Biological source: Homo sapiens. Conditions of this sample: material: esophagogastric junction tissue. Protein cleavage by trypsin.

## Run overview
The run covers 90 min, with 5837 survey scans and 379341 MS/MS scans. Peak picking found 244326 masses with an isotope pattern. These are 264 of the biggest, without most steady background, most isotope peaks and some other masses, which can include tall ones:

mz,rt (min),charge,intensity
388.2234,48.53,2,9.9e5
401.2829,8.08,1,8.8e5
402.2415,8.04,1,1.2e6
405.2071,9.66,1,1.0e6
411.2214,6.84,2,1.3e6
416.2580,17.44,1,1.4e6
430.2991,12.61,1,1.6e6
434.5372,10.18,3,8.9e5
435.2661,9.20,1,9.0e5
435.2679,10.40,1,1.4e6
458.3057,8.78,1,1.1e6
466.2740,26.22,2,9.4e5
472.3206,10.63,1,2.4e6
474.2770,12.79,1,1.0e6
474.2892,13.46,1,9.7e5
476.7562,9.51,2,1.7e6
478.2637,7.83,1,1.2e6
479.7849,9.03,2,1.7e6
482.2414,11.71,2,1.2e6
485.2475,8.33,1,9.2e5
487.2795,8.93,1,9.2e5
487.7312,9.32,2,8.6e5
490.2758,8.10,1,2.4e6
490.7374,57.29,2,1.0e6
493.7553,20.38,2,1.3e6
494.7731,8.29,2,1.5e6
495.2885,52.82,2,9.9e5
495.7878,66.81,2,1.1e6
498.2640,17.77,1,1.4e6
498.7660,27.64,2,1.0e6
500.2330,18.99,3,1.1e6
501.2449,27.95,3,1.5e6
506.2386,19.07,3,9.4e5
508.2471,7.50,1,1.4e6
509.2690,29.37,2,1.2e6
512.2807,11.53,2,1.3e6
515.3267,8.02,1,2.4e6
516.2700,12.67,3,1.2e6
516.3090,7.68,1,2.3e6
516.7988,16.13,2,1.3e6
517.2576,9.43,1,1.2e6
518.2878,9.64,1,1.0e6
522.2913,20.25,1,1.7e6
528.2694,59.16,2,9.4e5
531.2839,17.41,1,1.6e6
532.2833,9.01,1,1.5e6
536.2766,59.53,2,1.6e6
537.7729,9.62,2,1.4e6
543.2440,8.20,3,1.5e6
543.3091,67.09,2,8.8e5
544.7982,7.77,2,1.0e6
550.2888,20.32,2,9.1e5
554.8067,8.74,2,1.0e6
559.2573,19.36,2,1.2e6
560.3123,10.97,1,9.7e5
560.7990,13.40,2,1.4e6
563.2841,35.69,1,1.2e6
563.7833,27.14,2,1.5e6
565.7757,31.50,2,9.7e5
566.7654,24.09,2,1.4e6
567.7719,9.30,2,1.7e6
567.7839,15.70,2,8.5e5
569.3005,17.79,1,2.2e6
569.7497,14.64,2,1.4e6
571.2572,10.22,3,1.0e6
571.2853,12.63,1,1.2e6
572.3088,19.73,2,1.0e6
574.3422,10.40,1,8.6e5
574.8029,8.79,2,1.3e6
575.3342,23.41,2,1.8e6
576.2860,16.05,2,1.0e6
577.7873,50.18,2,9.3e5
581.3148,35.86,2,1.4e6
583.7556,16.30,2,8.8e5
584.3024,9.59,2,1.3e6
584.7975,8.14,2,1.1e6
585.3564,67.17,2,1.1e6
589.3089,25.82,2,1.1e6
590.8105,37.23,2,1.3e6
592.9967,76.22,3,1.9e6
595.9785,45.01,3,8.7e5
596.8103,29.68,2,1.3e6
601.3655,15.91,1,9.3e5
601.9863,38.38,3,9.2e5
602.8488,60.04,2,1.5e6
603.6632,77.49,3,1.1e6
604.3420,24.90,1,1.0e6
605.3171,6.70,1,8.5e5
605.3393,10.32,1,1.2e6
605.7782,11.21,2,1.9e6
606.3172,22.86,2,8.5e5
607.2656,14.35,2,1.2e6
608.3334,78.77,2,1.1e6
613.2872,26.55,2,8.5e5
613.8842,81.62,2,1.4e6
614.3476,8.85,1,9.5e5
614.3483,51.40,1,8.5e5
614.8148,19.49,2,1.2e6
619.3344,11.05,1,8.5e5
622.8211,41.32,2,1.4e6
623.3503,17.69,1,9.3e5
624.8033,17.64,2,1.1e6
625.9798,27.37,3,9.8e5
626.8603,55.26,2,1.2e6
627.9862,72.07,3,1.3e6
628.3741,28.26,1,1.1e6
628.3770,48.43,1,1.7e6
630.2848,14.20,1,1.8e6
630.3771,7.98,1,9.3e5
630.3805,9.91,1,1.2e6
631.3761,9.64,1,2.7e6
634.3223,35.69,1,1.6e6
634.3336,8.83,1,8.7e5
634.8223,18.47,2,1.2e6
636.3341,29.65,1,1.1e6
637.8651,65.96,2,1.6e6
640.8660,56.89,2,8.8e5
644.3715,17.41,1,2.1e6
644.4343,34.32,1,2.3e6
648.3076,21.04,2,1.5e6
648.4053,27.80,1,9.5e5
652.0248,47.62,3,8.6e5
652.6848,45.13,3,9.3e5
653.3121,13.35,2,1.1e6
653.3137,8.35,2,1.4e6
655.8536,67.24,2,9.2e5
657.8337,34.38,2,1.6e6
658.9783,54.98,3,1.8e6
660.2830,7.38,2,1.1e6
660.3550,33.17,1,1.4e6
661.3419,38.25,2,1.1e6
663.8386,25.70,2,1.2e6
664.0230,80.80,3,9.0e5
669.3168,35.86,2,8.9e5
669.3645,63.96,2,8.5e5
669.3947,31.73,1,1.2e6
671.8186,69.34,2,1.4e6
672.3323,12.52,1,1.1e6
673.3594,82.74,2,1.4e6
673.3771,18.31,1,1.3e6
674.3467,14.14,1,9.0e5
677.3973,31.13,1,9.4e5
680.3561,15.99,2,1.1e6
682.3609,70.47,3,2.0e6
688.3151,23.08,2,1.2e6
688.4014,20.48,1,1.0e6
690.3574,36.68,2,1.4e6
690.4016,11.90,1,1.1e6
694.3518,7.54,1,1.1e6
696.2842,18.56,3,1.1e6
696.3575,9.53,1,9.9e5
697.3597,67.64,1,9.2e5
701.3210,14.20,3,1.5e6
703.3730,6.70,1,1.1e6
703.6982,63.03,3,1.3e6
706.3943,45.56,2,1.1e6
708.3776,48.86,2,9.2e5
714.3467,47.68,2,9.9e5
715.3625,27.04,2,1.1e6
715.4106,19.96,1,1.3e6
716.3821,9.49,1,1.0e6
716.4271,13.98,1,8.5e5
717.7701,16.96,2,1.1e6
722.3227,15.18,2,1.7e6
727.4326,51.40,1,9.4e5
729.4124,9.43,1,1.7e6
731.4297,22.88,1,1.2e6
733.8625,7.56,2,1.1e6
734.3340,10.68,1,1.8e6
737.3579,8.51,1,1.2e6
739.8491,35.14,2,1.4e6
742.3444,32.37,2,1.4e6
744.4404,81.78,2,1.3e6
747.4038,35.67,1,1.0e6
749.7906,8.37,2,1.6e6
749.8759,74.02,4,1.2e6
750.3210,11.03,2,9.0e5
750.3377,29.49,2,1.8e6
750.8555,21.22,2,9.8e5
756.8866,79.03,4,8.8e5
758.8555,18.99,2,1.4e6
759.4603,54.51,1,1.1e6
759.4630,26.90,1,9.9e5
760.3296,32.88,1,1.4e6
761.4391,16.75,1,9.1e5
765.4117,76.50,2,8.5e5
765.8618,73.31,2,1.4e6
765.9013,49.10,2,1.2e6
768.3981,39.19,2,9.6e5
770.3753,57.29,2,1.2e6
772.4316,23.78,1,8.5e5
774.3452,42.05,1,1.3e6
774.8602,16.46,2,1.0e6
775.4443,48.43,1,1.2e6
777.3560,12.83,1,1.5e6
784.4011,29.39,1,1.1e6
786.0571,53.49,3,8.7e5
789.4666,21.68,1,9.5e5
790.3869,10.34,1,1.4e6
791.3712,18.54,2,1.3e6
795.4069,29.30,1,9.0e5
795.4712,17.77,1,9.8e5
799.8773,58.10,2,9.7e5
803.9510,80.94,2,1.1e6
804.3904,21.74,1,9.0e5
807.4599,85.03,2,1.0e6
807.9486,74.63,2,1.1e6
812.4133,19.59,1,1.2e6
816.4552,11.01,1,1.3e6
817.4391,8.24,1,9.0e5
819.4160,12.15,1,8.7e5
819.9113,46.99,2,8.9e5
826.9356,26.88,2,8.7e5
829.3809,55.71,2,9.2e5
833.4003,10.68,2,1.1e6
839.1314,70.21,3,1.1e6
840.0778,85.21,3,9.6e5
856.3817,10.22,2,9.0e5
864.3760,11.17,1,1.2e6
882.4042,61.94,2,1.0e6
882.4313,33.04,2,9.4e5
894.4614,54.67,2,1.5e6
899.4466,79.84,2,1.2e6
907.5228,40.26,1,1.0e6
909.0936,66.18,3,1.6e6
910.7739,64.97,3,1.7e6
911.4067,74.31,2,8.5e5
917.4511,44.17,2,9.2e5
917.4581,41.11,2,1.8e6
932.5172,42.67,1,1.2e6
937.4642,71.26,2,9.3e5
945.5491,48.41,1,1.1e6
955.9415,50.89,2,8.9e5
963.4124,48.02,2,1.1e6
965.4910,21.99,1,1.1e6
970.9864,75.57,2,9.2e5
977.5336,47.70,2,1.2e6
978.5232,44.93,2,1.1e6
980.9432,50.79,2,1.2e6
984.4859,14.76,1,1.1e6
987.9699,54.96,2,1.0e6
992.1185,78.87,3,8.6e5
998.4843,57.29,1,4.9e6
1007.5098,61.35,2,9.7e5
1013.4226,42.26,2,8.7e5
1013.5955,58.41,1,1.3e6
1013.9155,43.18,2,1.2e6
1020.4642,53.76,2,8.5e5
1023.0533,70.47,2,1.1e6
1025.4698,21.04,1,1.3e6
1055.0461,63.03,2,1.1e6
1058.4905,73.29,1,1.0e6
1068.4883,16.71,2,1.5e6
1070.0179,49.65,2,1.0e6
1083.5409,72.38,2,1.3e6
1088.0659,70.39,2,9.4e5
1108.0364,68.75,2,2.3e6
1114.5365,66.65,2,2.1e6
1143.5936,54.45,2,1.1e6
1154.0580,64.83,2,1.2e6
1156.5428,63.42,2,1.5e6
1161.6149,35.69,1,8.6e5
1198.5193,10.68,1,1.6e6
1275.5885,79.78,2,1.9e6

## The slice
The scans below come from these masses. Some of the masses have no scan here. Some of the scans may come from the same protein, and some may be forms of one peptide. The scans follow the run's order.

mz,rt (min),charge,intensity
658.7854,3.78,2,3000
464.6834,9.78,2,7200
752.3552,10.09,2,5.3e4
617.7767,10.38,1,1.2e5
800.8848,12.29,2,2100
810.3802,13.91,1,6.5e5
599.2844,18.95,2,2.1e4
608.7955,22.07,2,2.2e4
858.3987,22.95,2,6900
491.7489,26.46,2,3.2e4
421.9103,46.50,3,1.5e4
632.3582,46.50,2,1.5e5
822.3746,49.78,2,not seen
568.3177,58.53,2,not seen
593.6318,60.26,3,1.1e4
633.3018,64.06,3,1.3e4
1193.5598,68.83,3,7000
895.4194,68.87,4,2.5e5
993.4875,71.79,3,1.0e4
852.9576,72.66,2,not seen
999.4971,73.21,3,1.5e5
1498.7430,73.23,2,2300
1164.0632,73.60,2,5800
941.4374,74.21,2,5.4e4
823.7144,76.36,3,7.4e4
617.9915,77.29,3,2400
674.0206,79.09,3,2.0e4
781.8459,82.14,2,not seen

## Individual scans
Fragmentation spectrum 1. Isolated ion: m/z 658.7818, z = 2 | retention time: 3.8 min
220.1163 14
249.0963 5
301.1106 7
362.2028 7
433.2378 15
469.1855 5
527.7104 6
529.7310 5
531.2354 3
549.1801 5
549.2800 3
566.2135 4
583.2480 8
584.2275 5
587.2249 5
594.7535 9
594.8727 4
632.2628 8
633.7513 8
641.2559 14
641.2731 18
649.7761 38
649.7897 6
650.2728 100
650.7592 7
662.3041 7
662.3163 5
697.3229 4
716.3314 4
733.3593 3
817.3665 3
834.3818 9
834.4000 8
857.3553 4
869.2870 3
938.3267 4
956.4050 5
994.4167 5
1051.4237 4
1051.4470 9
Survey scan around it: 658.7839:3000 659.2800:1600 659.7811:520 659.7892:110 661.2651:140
Best hit: QHGC(cam)TANDANTK
Est. probability: 99%
Labelled peaks: precursor-NH3++ 650.2728, precursor-H2O++ 649.7761, y4 433.2378, y11++ 594.7535, y10 1051.4470, y8 834.4000, y3 362.2028, y6 662.3163, b9-H2O++ 469.1855, y9 994.4167, b2-NH3 249.0963, b5 584.2275, b9-NH3 938.3267, b5-H2O 566.2135, y7-NH3 716.3314, y8-NH3 817.3665, y5-NH3 531.2354, y7 733.3593

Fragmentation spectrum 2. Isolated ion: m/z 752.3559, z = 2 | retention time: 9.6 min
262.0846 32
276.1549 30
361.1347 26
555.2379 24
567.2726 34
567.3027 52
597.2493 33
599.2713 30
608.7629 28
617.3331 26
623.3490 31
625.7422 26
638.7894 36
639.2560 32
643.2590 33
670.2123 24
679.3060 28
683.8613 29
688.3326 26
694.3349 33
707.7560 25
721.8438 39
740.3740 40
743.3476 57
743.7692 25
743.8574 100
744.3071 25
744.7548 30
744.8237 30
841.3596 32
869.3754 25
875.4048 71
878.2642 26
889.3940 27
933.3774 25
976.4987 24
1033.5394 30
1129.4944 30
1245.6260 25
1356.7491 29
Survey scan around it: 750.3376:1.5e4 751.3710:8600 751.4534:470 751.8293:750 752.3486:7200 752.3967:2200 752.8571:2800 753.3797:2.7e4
Best hit: EEIEKEEQAAAEK
Est. probability: 65%
Labelled peaks: y8 875.4048, precursor-H2O++ 743.3476, y2 276.1549, b12++ 679.3060, y11 1245.6260, b7-H2O 869.3754

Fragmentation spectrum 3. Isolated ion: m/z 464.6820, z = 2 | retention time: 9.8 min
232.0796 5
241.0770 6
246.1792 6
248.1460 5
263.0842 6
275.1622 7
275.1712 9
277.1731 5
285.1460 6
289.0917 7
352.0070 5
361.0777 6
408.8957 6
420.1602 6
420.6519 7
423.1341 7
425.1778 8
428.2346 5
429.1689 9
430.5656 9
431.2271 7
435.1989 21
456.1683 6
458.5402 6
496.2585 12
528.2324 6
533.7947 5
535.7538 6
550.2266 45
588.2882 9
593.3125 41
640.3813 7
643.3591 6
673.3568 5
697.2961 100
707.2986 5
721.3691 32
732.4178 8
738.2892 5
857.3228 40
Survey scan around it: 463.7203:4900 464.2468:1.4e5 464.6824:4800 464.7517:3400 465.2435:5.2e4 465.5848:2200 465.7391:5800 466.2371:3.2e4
Best hit: AC(cam)FDC(cam)GAK
Est. probability: 99%
Labelled peaks: y6 697.2961, y5 550.2266, y7 857.3228, y4 435.1989, y3 275.1712, y7++ 429.1689, y7-NH3++ 420.6519, internal-C(cam)FD 423.1341, y7-H2O++ 420.1602, precursor-NH3++ 456.1683, b2 232.0796

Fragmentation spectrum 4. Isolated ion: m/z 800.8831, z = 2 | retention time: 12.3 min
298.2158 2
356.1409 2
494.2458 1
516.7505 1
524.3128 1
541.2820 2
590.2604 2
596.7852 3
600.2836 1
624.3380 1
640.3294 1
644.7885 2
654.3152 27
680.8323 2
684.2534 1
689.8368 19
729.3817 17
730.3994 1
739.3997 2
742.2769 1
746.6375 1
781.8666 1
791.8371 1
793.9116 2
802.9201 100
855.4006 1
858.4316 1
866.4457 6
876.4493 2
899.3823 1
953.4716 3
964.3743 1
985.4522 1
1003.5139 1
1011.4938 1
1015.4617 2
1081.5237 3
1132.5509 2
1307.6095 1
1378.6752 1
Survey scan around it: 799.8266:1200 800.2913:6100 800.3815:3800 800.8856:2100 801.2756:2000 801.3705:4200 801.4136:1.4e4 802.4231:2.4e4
Best hit: PEEIEKEEQAAAEK
Est. probability: 65%
Labelled peaks: b12-H2O++ 654.3152, b3 356.1409, y10 1132.5509, y9 1003.5139, b12-H2O 1307.6095, b7 855.4006

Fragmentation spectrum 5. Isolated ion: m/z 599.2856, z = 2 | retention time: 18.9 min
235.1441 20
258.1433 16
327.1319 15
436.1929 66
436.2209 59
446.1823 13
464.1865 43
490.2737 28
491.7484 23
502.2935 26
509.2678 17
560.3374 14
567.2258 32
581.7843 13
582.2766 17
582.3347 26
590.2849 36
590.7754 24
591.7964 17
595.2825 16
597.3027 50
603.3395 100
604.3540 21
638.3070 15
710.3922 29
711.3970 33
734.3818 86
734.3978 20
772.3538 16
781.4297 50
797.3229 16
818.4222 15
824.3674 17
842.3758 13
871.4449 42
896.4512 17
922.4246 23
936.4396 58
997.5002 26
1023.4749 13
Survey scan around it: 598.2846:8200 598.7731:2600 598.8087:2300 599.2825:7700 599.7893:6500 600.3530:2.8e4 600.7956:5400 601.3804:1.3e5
Best hit: QSQ(-nh3)HMTEVVR
Est. probability: 45%
Not ruled out: Q(-nh3)SQHMTEVVR (25%)
The peaks do not settle the modification site.
Labelled peaks for the first candidate: y5 603.3395, y6 734.3818, a4 436.1929, y7++ 436.2209, b4 464.1865, y7 871.4449, precursor-H2O++ 590.2849, y4 502.2935, precursor-NH3++ 590.7754, y8++ 491.7484, b3 327.1319, b9 1023.4749, b4-H2O 446.1823

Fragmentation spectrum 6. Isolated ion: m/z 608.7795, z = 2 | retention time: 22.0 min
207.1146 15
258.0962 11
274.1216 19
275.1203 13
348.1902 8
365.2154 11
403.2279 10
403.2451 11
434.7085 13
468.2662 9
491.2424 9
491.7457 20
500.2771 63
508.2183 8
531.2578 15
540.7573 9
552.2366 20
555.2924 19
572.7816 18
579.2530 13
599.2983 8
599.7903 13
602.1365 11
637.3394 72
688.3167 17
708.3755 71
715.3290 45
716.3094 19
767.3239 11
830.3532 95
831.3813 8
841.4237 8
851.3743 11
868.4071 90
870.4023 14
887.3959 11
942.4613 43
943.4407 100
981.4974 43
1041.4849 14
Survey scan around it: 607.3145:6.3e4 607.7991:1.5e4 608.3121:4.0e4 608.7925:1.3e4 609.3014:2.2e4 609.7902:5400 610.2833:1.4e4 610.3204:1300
Best hit: LC(cam)IDC(cam)SGVHR
Est. probability: 99%
Labelled peaks: y8 943.4407, y7 830.3532, y6 715.3290, y9++ 552.2366, b2 274.1216, y5 555.2924, y4 468.2662

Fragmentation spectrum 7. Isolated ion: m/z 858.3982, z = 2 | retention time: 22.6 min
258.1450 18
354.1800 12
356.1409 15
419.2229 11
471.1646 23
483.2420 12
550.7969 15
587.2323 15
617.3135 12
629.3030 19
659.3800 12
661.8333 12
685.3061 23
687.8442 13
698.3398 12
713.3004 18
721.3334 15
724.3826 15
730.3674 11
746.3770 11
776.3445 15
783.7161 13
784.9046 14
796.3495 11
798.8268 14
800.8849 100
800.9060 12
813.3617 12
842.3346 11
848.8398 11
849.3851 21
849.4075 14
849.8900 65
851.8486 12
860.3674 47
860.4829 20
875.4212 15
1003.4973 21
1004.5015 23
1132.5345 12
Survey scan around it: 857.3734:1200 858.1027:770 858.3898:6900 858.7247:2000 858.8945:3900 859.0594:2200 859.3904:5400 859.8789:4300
Best hit: DPEEIEKEEQAAAEK
Est. probability: 99%
Labelled peaks: y14++ 800.8849, precursor-NH3++ 849.8900, b4 471.1646, b12++ 685.3061, y9 iso1 1004.5015, y9 1003.4973, b6 713.3004, y2-H2O 258.1450, b14-H2O++ 776.3445, internal-PEE 356.1409, y8 875.4212, precursor-H2O++ 849.4075, y12++ 687.8442, y6 617.3135, y10 1132.5345, y7 746.3770

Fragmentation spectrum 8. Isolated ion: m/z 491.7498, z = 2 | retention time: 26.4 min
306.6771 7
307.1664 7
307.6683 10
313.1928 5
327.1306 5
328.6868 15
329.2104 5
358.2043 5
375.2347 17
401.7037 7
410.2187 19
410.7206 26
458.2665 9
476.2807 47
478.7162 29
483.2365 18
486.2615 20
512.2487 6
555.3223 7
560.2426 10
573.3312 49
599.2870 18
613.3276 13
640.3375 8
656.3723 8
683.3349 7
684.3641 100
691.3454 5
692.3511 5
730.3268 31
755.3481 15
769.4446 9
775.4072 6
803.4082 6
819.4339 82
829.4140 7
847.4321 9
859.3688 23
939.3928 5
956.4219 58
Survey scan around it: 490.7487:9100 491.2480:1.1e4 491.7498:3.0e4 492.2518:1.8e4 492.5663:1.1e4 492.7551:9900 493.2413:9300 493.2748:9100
Best hit: YYT(-h2o)PTISR
Est. probability: 90%
Labelled peaks: y7 819.4339, y5 573.3312, y4 476.2807, y7++ 410.2187, precursor-NH3++ 483.2365, y3 375.2347, y6++ 328.6868, y4-H2O 458.2665, y6 656.3723, y7-NH3++ 401.7037, y5-H2O 555.3223, b2 327.1306, y3-NH3 358.2043

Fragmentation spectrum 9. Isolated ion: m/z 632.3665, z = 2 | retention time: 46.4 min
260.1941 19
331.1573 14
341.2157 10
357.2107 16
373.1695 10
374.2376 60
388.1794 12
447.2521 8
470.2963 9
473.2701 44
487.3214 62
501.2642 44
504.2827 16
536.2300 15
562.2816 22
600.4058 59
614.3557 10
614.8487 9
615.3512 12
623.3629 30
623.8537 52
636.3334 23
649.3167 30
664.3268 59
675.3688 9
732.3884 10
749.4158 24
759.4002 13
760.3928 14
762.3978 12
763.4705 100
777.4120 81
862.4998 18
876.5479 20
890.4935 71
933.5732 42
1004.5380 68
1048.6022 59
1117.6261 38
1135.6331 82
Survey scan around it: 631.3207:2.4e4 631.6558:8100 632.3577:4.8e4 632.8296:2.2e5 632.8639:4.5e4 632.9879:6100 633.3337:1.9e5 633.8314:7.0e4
Best hit: KSDGIYIINLK
Est. probability: 99%
Labelled peaks: y6 763.4705, y10 1135.6331, b7 777.4120, b8 890.4935, b9 1004.5380, y4 487.3214, y3 374.2376, y5 600.4058, y9 1048.6022, b6 664.3268, precursor-NH3++ 623.8537, b5 501.2642, a5 473.2701, y8 933.5732, b10 1117.6261, precursor-H2O++ 623.3629, a7 749.4158, a6 636.3334, y7 876.5479, y2 260.1941, a8 862.4998, internal-YIIN 504.2827, y3-NH3 357.2107, b3 331.1573, b7-NH3 760.3928, b7-H2O 759.4002, b4 388.1794, internal-IIN 341.2157, internal-SDGI 373.1695, y4-NH3 470.2963

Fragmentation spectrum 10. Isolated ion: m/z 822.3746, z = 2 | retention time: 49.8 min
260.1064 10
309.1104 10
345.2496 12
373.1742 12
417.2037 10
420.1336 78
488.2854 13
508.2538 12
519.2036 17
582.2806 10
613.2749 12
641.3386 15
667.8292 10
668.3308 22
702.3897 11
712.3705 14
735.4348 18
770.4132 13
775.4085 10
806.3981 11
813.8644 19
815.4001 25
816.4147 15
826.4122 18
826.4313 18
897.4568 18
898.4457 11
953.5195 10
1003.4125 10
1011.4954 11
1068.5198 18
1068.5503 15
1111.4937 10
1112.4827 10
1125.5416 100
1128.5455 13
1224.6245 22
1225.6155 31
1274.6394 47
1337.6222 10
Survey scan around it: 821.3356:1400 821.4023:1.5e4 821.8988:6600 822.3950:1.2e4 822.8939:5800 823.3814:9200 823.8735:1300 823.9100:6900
Best hit: C(cam)MQVGGNANATAFFR
Est. probability: 99%
Labelled peaks: y11 1125.5416, b3 420.1336, y13-NH3++ 668.3308, y12 1224.6245, precursor-NH3++ 813.8644, y7 826.4122, y10 1068.5198, y8 897.4568, b4 519.2036, y5 641.3386, y6 712.3705, y9 1011.4954, y13-H2O++ 667.8292, b10 1003.4125, internal-MQ 260.1064

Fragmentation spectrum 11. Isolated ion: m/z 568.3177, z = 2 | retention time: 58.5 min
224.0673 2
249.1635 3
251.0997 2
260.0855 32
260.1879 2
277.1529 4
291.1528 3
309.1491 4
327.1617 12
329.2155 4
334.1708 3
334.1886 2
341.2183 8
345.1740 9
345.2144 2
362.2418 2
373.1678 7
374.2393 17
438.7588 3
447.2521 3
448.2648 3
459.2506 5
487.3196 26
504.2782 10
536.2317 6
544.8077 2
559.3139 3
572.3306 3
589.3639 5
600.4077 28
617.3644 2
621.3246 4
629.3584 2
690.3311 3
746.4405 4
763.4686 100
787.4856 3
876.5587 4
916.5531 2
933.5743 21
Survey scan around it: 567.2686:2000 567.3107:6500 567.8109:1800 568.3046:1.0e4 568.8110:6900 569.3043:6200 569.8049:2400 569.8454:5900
Relative to scan 9, the neutral mass is about 128.10 Da lighter. The peaks in common include that scan's y3, y4, y5, y6, y7 and y8. Moved by the same mass: that scan's b4 to 260.0855 (b3 here), b5 to 373.1678 (b4 here), b6 to 536.2317 (b5 here).
Best hit: SDGIYIINLK
Est. probability: 99%
Labelled peaks: y6 763.4686, b3 260.0855, y5 600.4077, y4 487.3196, y8 933.5743, y3 374.2393, internal-YIIN 504.2782, a4 345.1740, internal-IIN 341.2183, b4 373.1678, b5 536.2317, y7 876.5587, internal-IY 277.1529, y6-NH3 746.4405, precursor-H2O++ 559.3139, y8-NH3 916.5531

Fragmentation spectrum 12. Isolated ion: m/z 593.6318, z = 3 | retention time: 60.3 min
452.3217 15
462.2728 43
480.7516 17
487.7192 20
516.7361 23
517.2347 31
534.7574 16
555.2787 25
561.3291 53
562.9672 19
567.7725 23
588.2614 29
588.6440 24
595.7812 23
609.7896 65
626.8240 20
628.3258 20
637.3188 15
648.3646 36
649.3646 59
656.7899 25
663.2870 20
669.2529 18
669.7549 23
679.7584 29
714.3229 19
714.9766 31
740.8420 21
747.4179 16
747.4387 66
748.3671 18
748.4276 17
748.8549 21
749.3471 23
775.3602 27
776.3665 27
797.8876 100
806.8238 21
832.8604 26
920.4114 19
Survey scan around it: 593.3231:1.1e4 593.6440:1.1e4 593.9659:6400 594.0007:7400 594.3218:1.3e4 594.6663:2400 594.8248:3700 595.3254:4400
Best hit: AIVAIENPADVSVISSR, carrying a calcium ion in place of two protons (+37.947 Da) at an undetermined site
Est. probability: 40%
Labelled peaks: y15++ 797.8876, y7 747.4387, y5 561.3291, y4 462.2728, y6 648.3646, y14++ 748.3671, y10++ 534.7574

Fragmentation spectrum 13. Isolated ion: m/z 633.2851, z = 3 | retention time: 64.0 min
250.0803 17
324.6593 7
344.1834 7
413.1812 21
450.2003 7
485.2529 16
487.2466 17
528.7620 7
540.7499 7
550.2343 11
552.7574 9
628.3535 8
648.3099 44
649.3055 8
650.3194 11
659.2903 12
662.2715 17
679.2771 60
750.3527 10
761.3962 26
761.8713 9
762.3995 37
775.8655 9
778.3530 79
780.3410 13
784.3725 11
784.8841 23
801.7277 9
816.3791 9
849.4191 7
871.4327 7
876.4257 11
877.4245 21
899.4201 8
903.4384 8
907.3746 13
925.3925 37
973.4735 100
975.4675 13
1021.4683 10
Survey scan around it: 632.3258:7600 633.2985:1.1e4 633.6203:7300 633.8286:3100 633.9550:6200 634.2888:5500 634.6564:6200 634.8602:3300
Best hit: EHPWEVM(ox)PDLYFYR
Est. probability: 99%
Labelled peaks: y7 973.4735, b6 778.3530, b5 679.2771, y4 648.3099, b7 925.3925, y5 761.3962, internal-PWE 413.1812, y7++ 487.2466, y3 485.2529, b7-H2O 907.3746, b4 550.2343, y6 876.4257, a6 750.3527, y12++ 816.3791, y4++ 324.6593

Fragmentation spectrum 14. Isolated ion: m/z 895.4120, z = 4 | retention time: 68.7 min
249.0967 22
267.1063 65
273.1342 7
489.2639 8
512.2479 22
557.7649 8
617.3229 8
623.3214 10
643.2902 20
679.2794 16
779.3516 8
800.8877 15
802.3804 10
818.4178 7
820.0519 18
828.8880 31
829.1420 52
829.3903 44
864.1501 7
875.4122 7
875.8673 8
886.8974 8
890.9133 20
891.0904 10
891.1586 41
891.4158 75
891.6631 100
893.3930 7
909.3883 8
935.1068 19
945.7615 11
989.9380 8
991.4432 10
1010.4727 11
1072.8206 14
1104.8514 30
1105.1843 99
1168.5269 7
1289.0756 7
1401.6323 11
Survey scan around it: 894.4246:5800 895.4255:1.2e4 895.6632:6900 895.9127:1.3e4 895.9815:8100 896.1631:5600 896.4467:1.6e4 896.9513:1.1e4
Compared with scan 7, this peptide measures about 1862.84 Da heavier. The peaks in common include scan 7's y6, y8 and y14++.
Best hit: EHPWEVMPDLYFYRDPEEIEKEEQAAAEK
Est. probability: 90%
Labelled peaks: precursor-NH3++++ iso2 891.6631, y27+++ iso1 1105.1843, precursor-NH3++++ iso1 891.4158, b2 267.1063, y27++++ iso1 829.1420, y27++++ iso2 829.3903, precursor-NH3++++ 891.1586, y27++++ 828.8880, y27+++ 1104.8514, internal-PWEV 512.2479, b2-H2O 249.0967, precursor-H2O++++ 890.9133, internal-PWEVM 643.2902, y20+++ 820.0519, b5 679.2794, y14++ 800.8877, y25+++ 1010.4727, y11++ 623.3214, y10-H2O++ 557.7649, y6 617.3229, y5 489.2639, b15++ 989.9380, b7 909.3883, y8 875.4122

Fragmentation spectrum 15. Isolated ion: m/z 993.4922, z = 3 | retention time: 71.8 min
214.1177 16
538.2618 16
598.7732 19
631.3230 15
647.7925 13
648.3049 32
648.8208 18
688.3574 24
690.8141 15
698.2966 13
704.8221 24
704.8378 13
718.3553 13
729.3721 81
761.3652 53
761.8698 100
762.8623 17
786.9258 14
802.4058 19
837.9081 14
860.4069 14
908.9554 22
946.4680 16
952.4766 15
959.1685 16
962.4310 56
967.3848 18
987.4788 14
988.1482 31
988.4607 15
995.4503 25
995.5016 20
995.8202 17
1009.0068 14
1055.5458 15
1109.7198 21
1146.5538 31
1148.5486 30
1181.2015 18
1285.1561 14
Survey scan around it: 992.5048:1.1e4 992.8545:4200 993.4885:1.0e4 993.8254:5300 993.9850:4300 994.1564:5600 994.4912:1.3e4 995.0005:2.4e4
Best hit: ADHQPLT(-h2o)EASYVNLPTIALC(cam)NTDSPLR
Est. probability: 15%
Not ruled out: AD(-h2o)HQPLTEASYVNLPTIALC(cam)NTDSPLR (10%); ADHQPLTEAS(-h2o)YVNLPTIALC(cam)NTDSPLR (10%); ADHQPLTE(-h2o)ASYVNLPTIALC(cam)NTDSPLR (5%)
The peaks do not settle the modification site.
Labelled peaks for the first candidate: y13++ 729.3721, y8 962.4310, b14++ 761.3652, y10 1146.5538, y6 688.3574, b13++ 704.8221, y7 802.4058, y9++ 538.2618, b18++ 952.4766, b19++ 1009.0068, precursor-H2O+++ 987.4788, b16++ 860.4069

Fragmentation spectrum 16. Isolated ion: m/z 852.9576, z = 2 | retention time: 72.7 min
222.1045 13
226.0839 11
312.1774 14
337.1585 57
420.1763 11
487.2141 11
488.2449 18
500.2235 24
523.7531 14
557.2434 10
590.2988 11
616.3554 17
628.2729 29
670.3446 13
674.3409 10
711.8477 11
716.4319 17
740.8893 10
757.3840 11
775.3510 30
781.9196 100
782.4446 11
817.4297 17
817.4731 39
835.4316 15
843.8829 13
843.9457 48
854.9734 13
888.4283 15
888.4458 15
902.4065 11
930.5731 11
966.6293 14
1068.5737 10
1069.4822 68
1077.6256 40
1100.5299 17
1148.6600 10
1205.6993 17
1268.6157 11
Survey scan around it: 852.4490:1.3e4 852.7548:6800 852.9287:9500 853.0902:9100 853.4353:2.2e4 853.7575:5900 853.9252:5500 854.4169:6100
Best hit: AAHGYGAFLTLSILDR
Est. probability: 99%
Labelled peaks: y14++ 781.9196, b4 337.1585, precursor-H2O++ 843.9457, y9 1077.6256, y7 817.4731, b8 775.3510, b7 628.2729, b5 500.2235, y6 716.4319, y11 1205.6993, y15++ 817.4297, b9 888.4283, y8 930.5731, y10 1148.6600, b6 557.2434

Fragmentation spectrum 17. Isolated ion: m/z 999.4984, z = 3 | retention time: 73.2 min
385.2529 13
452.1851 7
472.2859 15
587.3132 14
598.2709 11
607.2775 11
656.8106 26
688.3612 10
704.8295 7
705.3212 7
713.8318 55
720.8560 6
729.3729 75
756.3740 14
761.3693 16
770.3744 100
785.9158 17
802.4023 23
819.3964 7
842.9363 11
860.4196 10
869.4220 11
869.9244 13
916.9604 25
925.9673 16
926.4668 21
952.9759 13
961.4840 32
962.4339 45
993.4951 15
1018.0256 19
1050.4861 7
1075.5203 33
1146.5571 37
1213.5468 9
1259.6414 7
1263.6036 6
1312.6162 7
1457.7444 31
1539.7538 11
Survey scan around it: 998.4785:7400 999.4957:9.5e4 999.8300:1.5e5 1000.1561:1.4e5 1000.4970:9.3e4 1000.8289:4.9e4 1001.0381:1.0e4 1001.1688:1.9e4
Best hit: ADHQPLTEASYVNLPTIALC(cam)NTDSPLR
Est. probability: 99%
Labelled peaks: b14++ 770.3744, y13++ 729.3729, b13++ 713.8318, y8 962.4339, y10 1146.5571, y9 1075.5203, b18++ 961.4840, y13 1457.7444, b12++ 656.8106, b17-H2O++ 916.9604, y7 802.4023, b17++ iso1 926.4668, b19++ 1018.0256, y14++ 785.9158, b14-H2O++ 761.3693, b17++ 925.9673, y4 472.2859, precursor-H2O+++ 993.4951, y5 587.3132, y3 385.2529, b16++ iso1 869.9244, b18-NH3++ 952.9759, b14 1539.7538, b11++ 607.2775, b16++ 869.4220, b11-H2O++ 598.2709, y15++ 842.9363, y6 688.3612, b16-H2O++ 860.4196, b11 1213.5468, b4 452.1851, y11 1259.6414, b13-NH3++ 705.3212, b10 1050.4861, b12 1312.6162, b13-H2O++ 704.8295, y13-NH3++ 720.8560

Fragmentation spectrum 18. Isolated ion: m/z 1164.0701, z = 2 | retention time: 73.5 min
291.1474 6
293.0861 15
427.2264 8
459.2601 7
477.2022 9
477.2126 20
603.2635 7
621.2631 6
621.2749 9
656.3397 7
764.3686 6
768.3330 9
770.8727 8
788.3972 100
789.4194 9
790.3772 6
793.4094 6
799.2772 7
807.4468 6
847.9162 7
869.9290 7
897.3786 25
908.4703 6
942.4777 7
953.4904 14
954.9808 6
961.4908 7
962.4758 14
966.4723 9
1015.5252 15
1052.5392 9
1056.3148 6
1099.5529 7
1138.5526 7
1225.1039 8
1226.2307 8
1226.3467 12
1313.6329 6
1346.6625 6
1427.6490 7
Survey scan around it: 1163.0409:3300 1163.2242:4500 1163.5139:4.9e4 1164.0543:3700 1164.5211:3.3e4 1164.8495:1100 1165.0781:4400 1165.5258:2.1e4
Compared with scan 17, the neutral mass is about 669.35 Da lighter. Recurring here: scan 17's b18++. Moved by the same mass: scan 17's y10 to 477.2126 (y4 here), y13 to 788.3972 (y7 here).
Best hit: ADHQPLTEASYVNLPTIALC(cam)N
Est. probability: 80%
Labelled peaks: y7 788.3972, y4 477.2126, y9 1015.5252, internal-PTIALC(cam) 656.3397, b18++ 961.4908

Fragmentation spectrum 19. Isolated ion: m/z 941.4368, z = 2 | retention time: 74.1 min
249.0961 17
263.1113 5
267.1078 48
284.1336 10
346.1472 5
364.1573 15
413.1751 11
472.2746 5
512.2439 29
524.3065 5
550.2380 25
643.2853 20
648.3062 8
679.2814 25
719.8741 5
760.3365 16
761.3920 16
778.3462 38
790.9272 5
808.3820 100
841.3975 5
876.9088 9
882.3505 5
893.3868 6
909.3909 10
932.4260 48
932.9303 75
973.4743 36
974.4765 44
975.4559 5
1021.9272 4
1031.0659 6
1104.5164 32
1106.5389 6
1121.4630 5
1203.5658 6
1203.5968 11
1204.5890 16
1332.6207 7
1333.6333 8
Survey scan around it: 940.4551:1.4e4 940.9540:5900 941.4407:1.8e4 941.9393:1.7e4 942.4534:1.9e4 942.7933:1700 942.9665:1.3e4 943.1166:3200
Relative to scan 13, this peptide measures about 15.97 Da lighter. Recurring here: scan 13's b4, b5, b6, y4, y5 and y7. Moved by the same mass, divided by the ion's charge: scan 13's y12++ to 808.3820.
Best hit: EHPWEVMPDLYFYR
Est. probability: 99%
Labelled peaks: y12++ 808.3820, precursor-NH3++ 932.9303, b2 267.1078, precursor-H2O++ 932.4260, b6 778.3462, y7 973.4743, y8 1104.5164, internal-PWEV 512.2439, b5 679.2814, b4 550.2380, internal-PWEVM 643.2853, b2-H2O 249.0961, y5 761.3920, b6-H2O 760.3365, b3 364.1573, y9 1203.5968, b7 909.3909, y13++ 876.9088, y4 648.3062, y10 iso1 1333.6333, y10 1332.6207, b9 1121.4630, b3-H2O 346.1472

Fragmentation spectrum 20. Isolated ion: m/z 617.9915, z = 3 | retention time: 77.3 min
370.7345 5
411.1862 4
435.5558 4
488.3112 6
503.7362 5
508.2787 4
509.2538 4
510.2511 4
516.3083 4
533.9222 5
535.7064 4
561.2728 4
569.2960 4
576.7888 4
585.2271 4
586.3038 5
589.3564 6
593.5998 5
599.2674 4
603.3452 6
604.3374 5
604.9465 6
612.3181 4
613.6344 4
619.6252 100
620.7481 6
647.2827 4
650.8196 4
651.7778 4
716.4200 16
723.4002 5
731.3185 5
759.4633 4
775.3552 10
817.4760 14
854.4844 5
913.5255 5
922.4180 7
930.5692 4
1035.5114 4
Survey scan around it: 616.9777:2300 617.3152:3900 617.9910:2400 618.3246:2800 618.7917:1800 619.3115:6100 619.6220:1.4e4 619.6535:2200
Relative to scan 16, the neutral mass is about 147.05 Da heavier. Shared peaks include scan 16's y6, y7 and y8. Moved by the same mass: scan 16's b5 to 647.2827 (b6 here), b8 to 922.4180 (b9 here).
Best hit: FAAHGYGAFLTLSILDR
Est. probability: 90%
Labelled peaks: y6 716.4200, y7 817.4760, b8 775.3552, b9 922.4180, y5 603.3452, y8-NH3 913.5255, y8 930.5692, b6 647.2827, y4 516.3083, b10-H2O++ 509.2538, b10 1035.5114, precursor-NH3+++ 612.3181

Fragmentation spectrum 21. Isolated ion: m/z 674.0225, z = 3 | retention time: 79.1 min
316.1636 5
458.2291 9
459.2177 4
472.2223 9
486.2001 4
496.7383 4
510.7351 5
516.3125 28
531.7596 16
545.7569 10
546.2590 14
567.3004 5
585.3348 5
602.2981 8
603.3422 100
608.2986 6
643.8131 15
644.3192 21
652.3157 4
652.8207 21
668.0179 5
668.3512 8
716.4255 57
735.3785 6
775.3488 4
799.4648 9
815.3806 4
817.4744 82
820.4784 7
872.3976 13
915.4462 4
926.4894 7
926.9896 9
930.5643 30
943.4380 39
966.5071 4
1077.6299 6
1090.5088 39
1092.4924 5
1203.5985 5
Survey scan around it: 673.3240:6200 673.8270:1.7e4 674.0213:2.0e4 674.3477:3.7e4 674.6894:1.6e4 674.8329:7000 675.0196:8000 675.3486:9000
Compared with scan 20, this peptide measures about 168.09 Da heavier. Recurring here: that scan's y4, y5, y6, y7 and y8. Moved by the same mass: that scan's b6 to 815.3806 (b8 here), b8 to 943.4380 (b10 here), b9 to 1090.5088 (b11 here), b10 to 1203.5985 (b12 here).
Best hit: APFAAHGYGAFLTLSILDR
Est. probability: 99%
Labelled peaks: y5 603.3422, y7 817.4744, y6 716.4255, b10 943.4380, b11 1090.5088, y8 930.5643, y4 516.3125, b13-H2O++ iso1 644.3192, b13++ 652.8207, b13-H2O++ 643.8131, b9 872.3976, b11++ 545.7569, y7-H2O 799.4648, y17++ iso1 926.9896, b10++ 472.2223, precursor-NH3+++ 668.3512, b12++ 602.2981, y17++ 926.4894, y9 1077.6299, b3 316.1636, b12 1203.5985, y5-H2O 585.3348, precursor-H2O+++ 668.0179, b7 652.3157, b8 815.3806, y18-NH3++ 966.5071, a10 915.4462

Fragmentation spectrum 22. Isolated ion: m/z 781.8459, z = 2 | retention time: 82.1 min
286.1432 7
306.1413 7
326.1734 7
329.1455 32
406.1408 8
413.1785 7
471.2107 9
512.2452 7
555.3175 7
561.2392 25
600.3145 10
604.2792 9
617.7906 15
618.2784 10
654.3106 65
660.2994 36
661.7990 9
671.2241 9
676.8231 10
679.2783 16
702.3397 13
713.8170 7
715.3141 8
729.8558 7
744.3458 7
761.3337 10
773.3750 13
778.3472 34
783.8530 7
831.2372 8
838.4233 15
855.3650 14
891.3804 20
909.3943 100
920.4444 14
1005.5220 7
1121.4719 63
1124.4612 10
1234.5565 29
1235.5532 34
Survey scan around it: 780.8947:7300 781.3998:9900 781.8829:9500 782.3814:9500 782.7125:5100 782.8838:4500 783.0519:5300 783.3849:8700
Compared with scan 19, the neutral mass is about 319.18 Da lighter. Recurring here: that scan's b5, b6, b7 and b9.
Best hit: EHPWEVMPDLYF
Est. probability: 80%
Labelled peaks: b7 909.3943, y5 654.3106, b9 1121.4719, b6 778.3472, b10 iso1 1235.5532, y2 329.1455, b10 1234.5565, b9++ 561.2392, b7-H2O 891.3804, b5 679.2783, b10++ 617.7906, internal-PWE 413.1785, internal-PDL 326.1734

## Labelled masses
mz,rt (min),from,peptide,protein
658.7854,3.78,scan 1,QHGC(cam)TANDANTK,ARFGAP2
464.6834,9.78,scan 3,AC(cam)FDC(cam)GAK,ARFGAP2
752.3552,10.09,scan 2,EEIEKEEQAAAEK (uncertain),"RPSA (or a close relative), if the peptide is right"
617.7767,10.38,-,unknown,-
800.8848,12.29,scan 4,PEEIEKEEQAAAEK (uncertain),"RPSA (or a close relative), if the peptide is right"
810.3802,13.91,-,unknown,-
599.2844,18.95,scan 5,QSQ(-nh3)HMTEVVR (only a guess),"TP53, if the peptide is right"
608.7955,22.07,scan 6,LC(cam)IDC(cam)SGVHR,ARFGAP2
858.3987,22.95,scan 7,DPEEIEKEEQAAAEK,RPSA (or a close relative)
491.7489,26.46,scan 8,YYT(-h2o)PTISR,PSMB2
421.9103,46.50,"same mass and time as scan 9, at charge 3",KSDGIYIINLK,RPSA (or a close relative)
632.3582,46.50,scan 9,KSDGIYIINLK,RPSA (or a close relative)
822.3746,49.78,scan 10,C(cam)MQVGGNANATAFFR,ARFGAP2
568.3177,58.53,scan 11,SDGIYIINLK,RPSA (or a close relative)
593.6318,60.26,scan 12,"AIVAIENPADVSVISSR, carrying a calcium ion in place of two protons (+37.947 Da) at an undetermined site (only a guess)","RPSA (or a close relative), if the peptide is right"
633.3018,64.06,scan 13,EHPWEVM(ox)PDLYFYR,RPSA (or a close relative)
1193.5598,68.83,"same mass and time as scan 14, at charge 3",EHPWEVMPDLYFYRDPEEIEKEEQAAAEK,RPSA (or a close relative)
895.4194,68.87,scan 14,EHPWEVMPDLYFYRDPEEIEKEEQAAAEK,RPSA (or a close relative)
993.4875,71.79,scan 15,ADHQPLT(-h2o)EASYVNLPTIALC(cam)NTDSPLR (only a guess),"RPSA (or a close relative), if the peptide is right"
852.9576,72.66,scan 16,AAHGYGAFLTLSILDR,PSMB2
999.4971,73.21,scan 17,ADHQPLTEASYVNLPTIALC(cam)NTDSPLR,RPSA (or a close relative)
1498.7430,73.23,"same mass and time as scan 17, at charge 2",ADHQPLTEASYVNLPTIALC(cam)NTDSPLR,RPSA (or a close relative)
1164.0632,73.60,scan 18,ADHQPLTEASYVNLPTIALC(cam)N (uncertain),"RPSA (or a close relative), if the peptide is right"
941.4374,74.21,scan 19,EHPWEVMPDLYFYR,RPSA (or a close relative)
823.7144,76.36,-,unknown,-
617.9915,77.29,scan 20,FAAHGYGAFLTLSILDR,PSMB2
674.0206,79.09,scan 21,APFAAHGYGAFLTLSILDR,PSMB2
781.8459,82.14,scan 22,EHPWEVMPDLYF (uncertain),"RPSA (or a close relative), if the peptide is right"

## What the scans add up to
- Scans 1, 3, 6 and 10: 4 peptides of ADP-ribosylation factor GTPase-activating protein 2 (ARFGAP2, Q8N6H7). These scans cover residues 25-32, 45-54 and 79-105 of its 521 residues.
- Scans 7, 9, 11, 13, 14, 17 and 19: 6 peptides of Small ribosomal subunit protein uS2 (RPSA, P08865). These scans cover residues 42-52, 129-155 and 192-220 of its 295 residues. Each could also come from a close relative. Scans 2, 4, 12, 15, 18 and 22 may belong here too.
- Scans 8, 16, 20 and 21: 4 peptides of Proteasome subunit beta type-2 (PSMB2, P49721). These scans cover residues 127-153 of its 201 residues.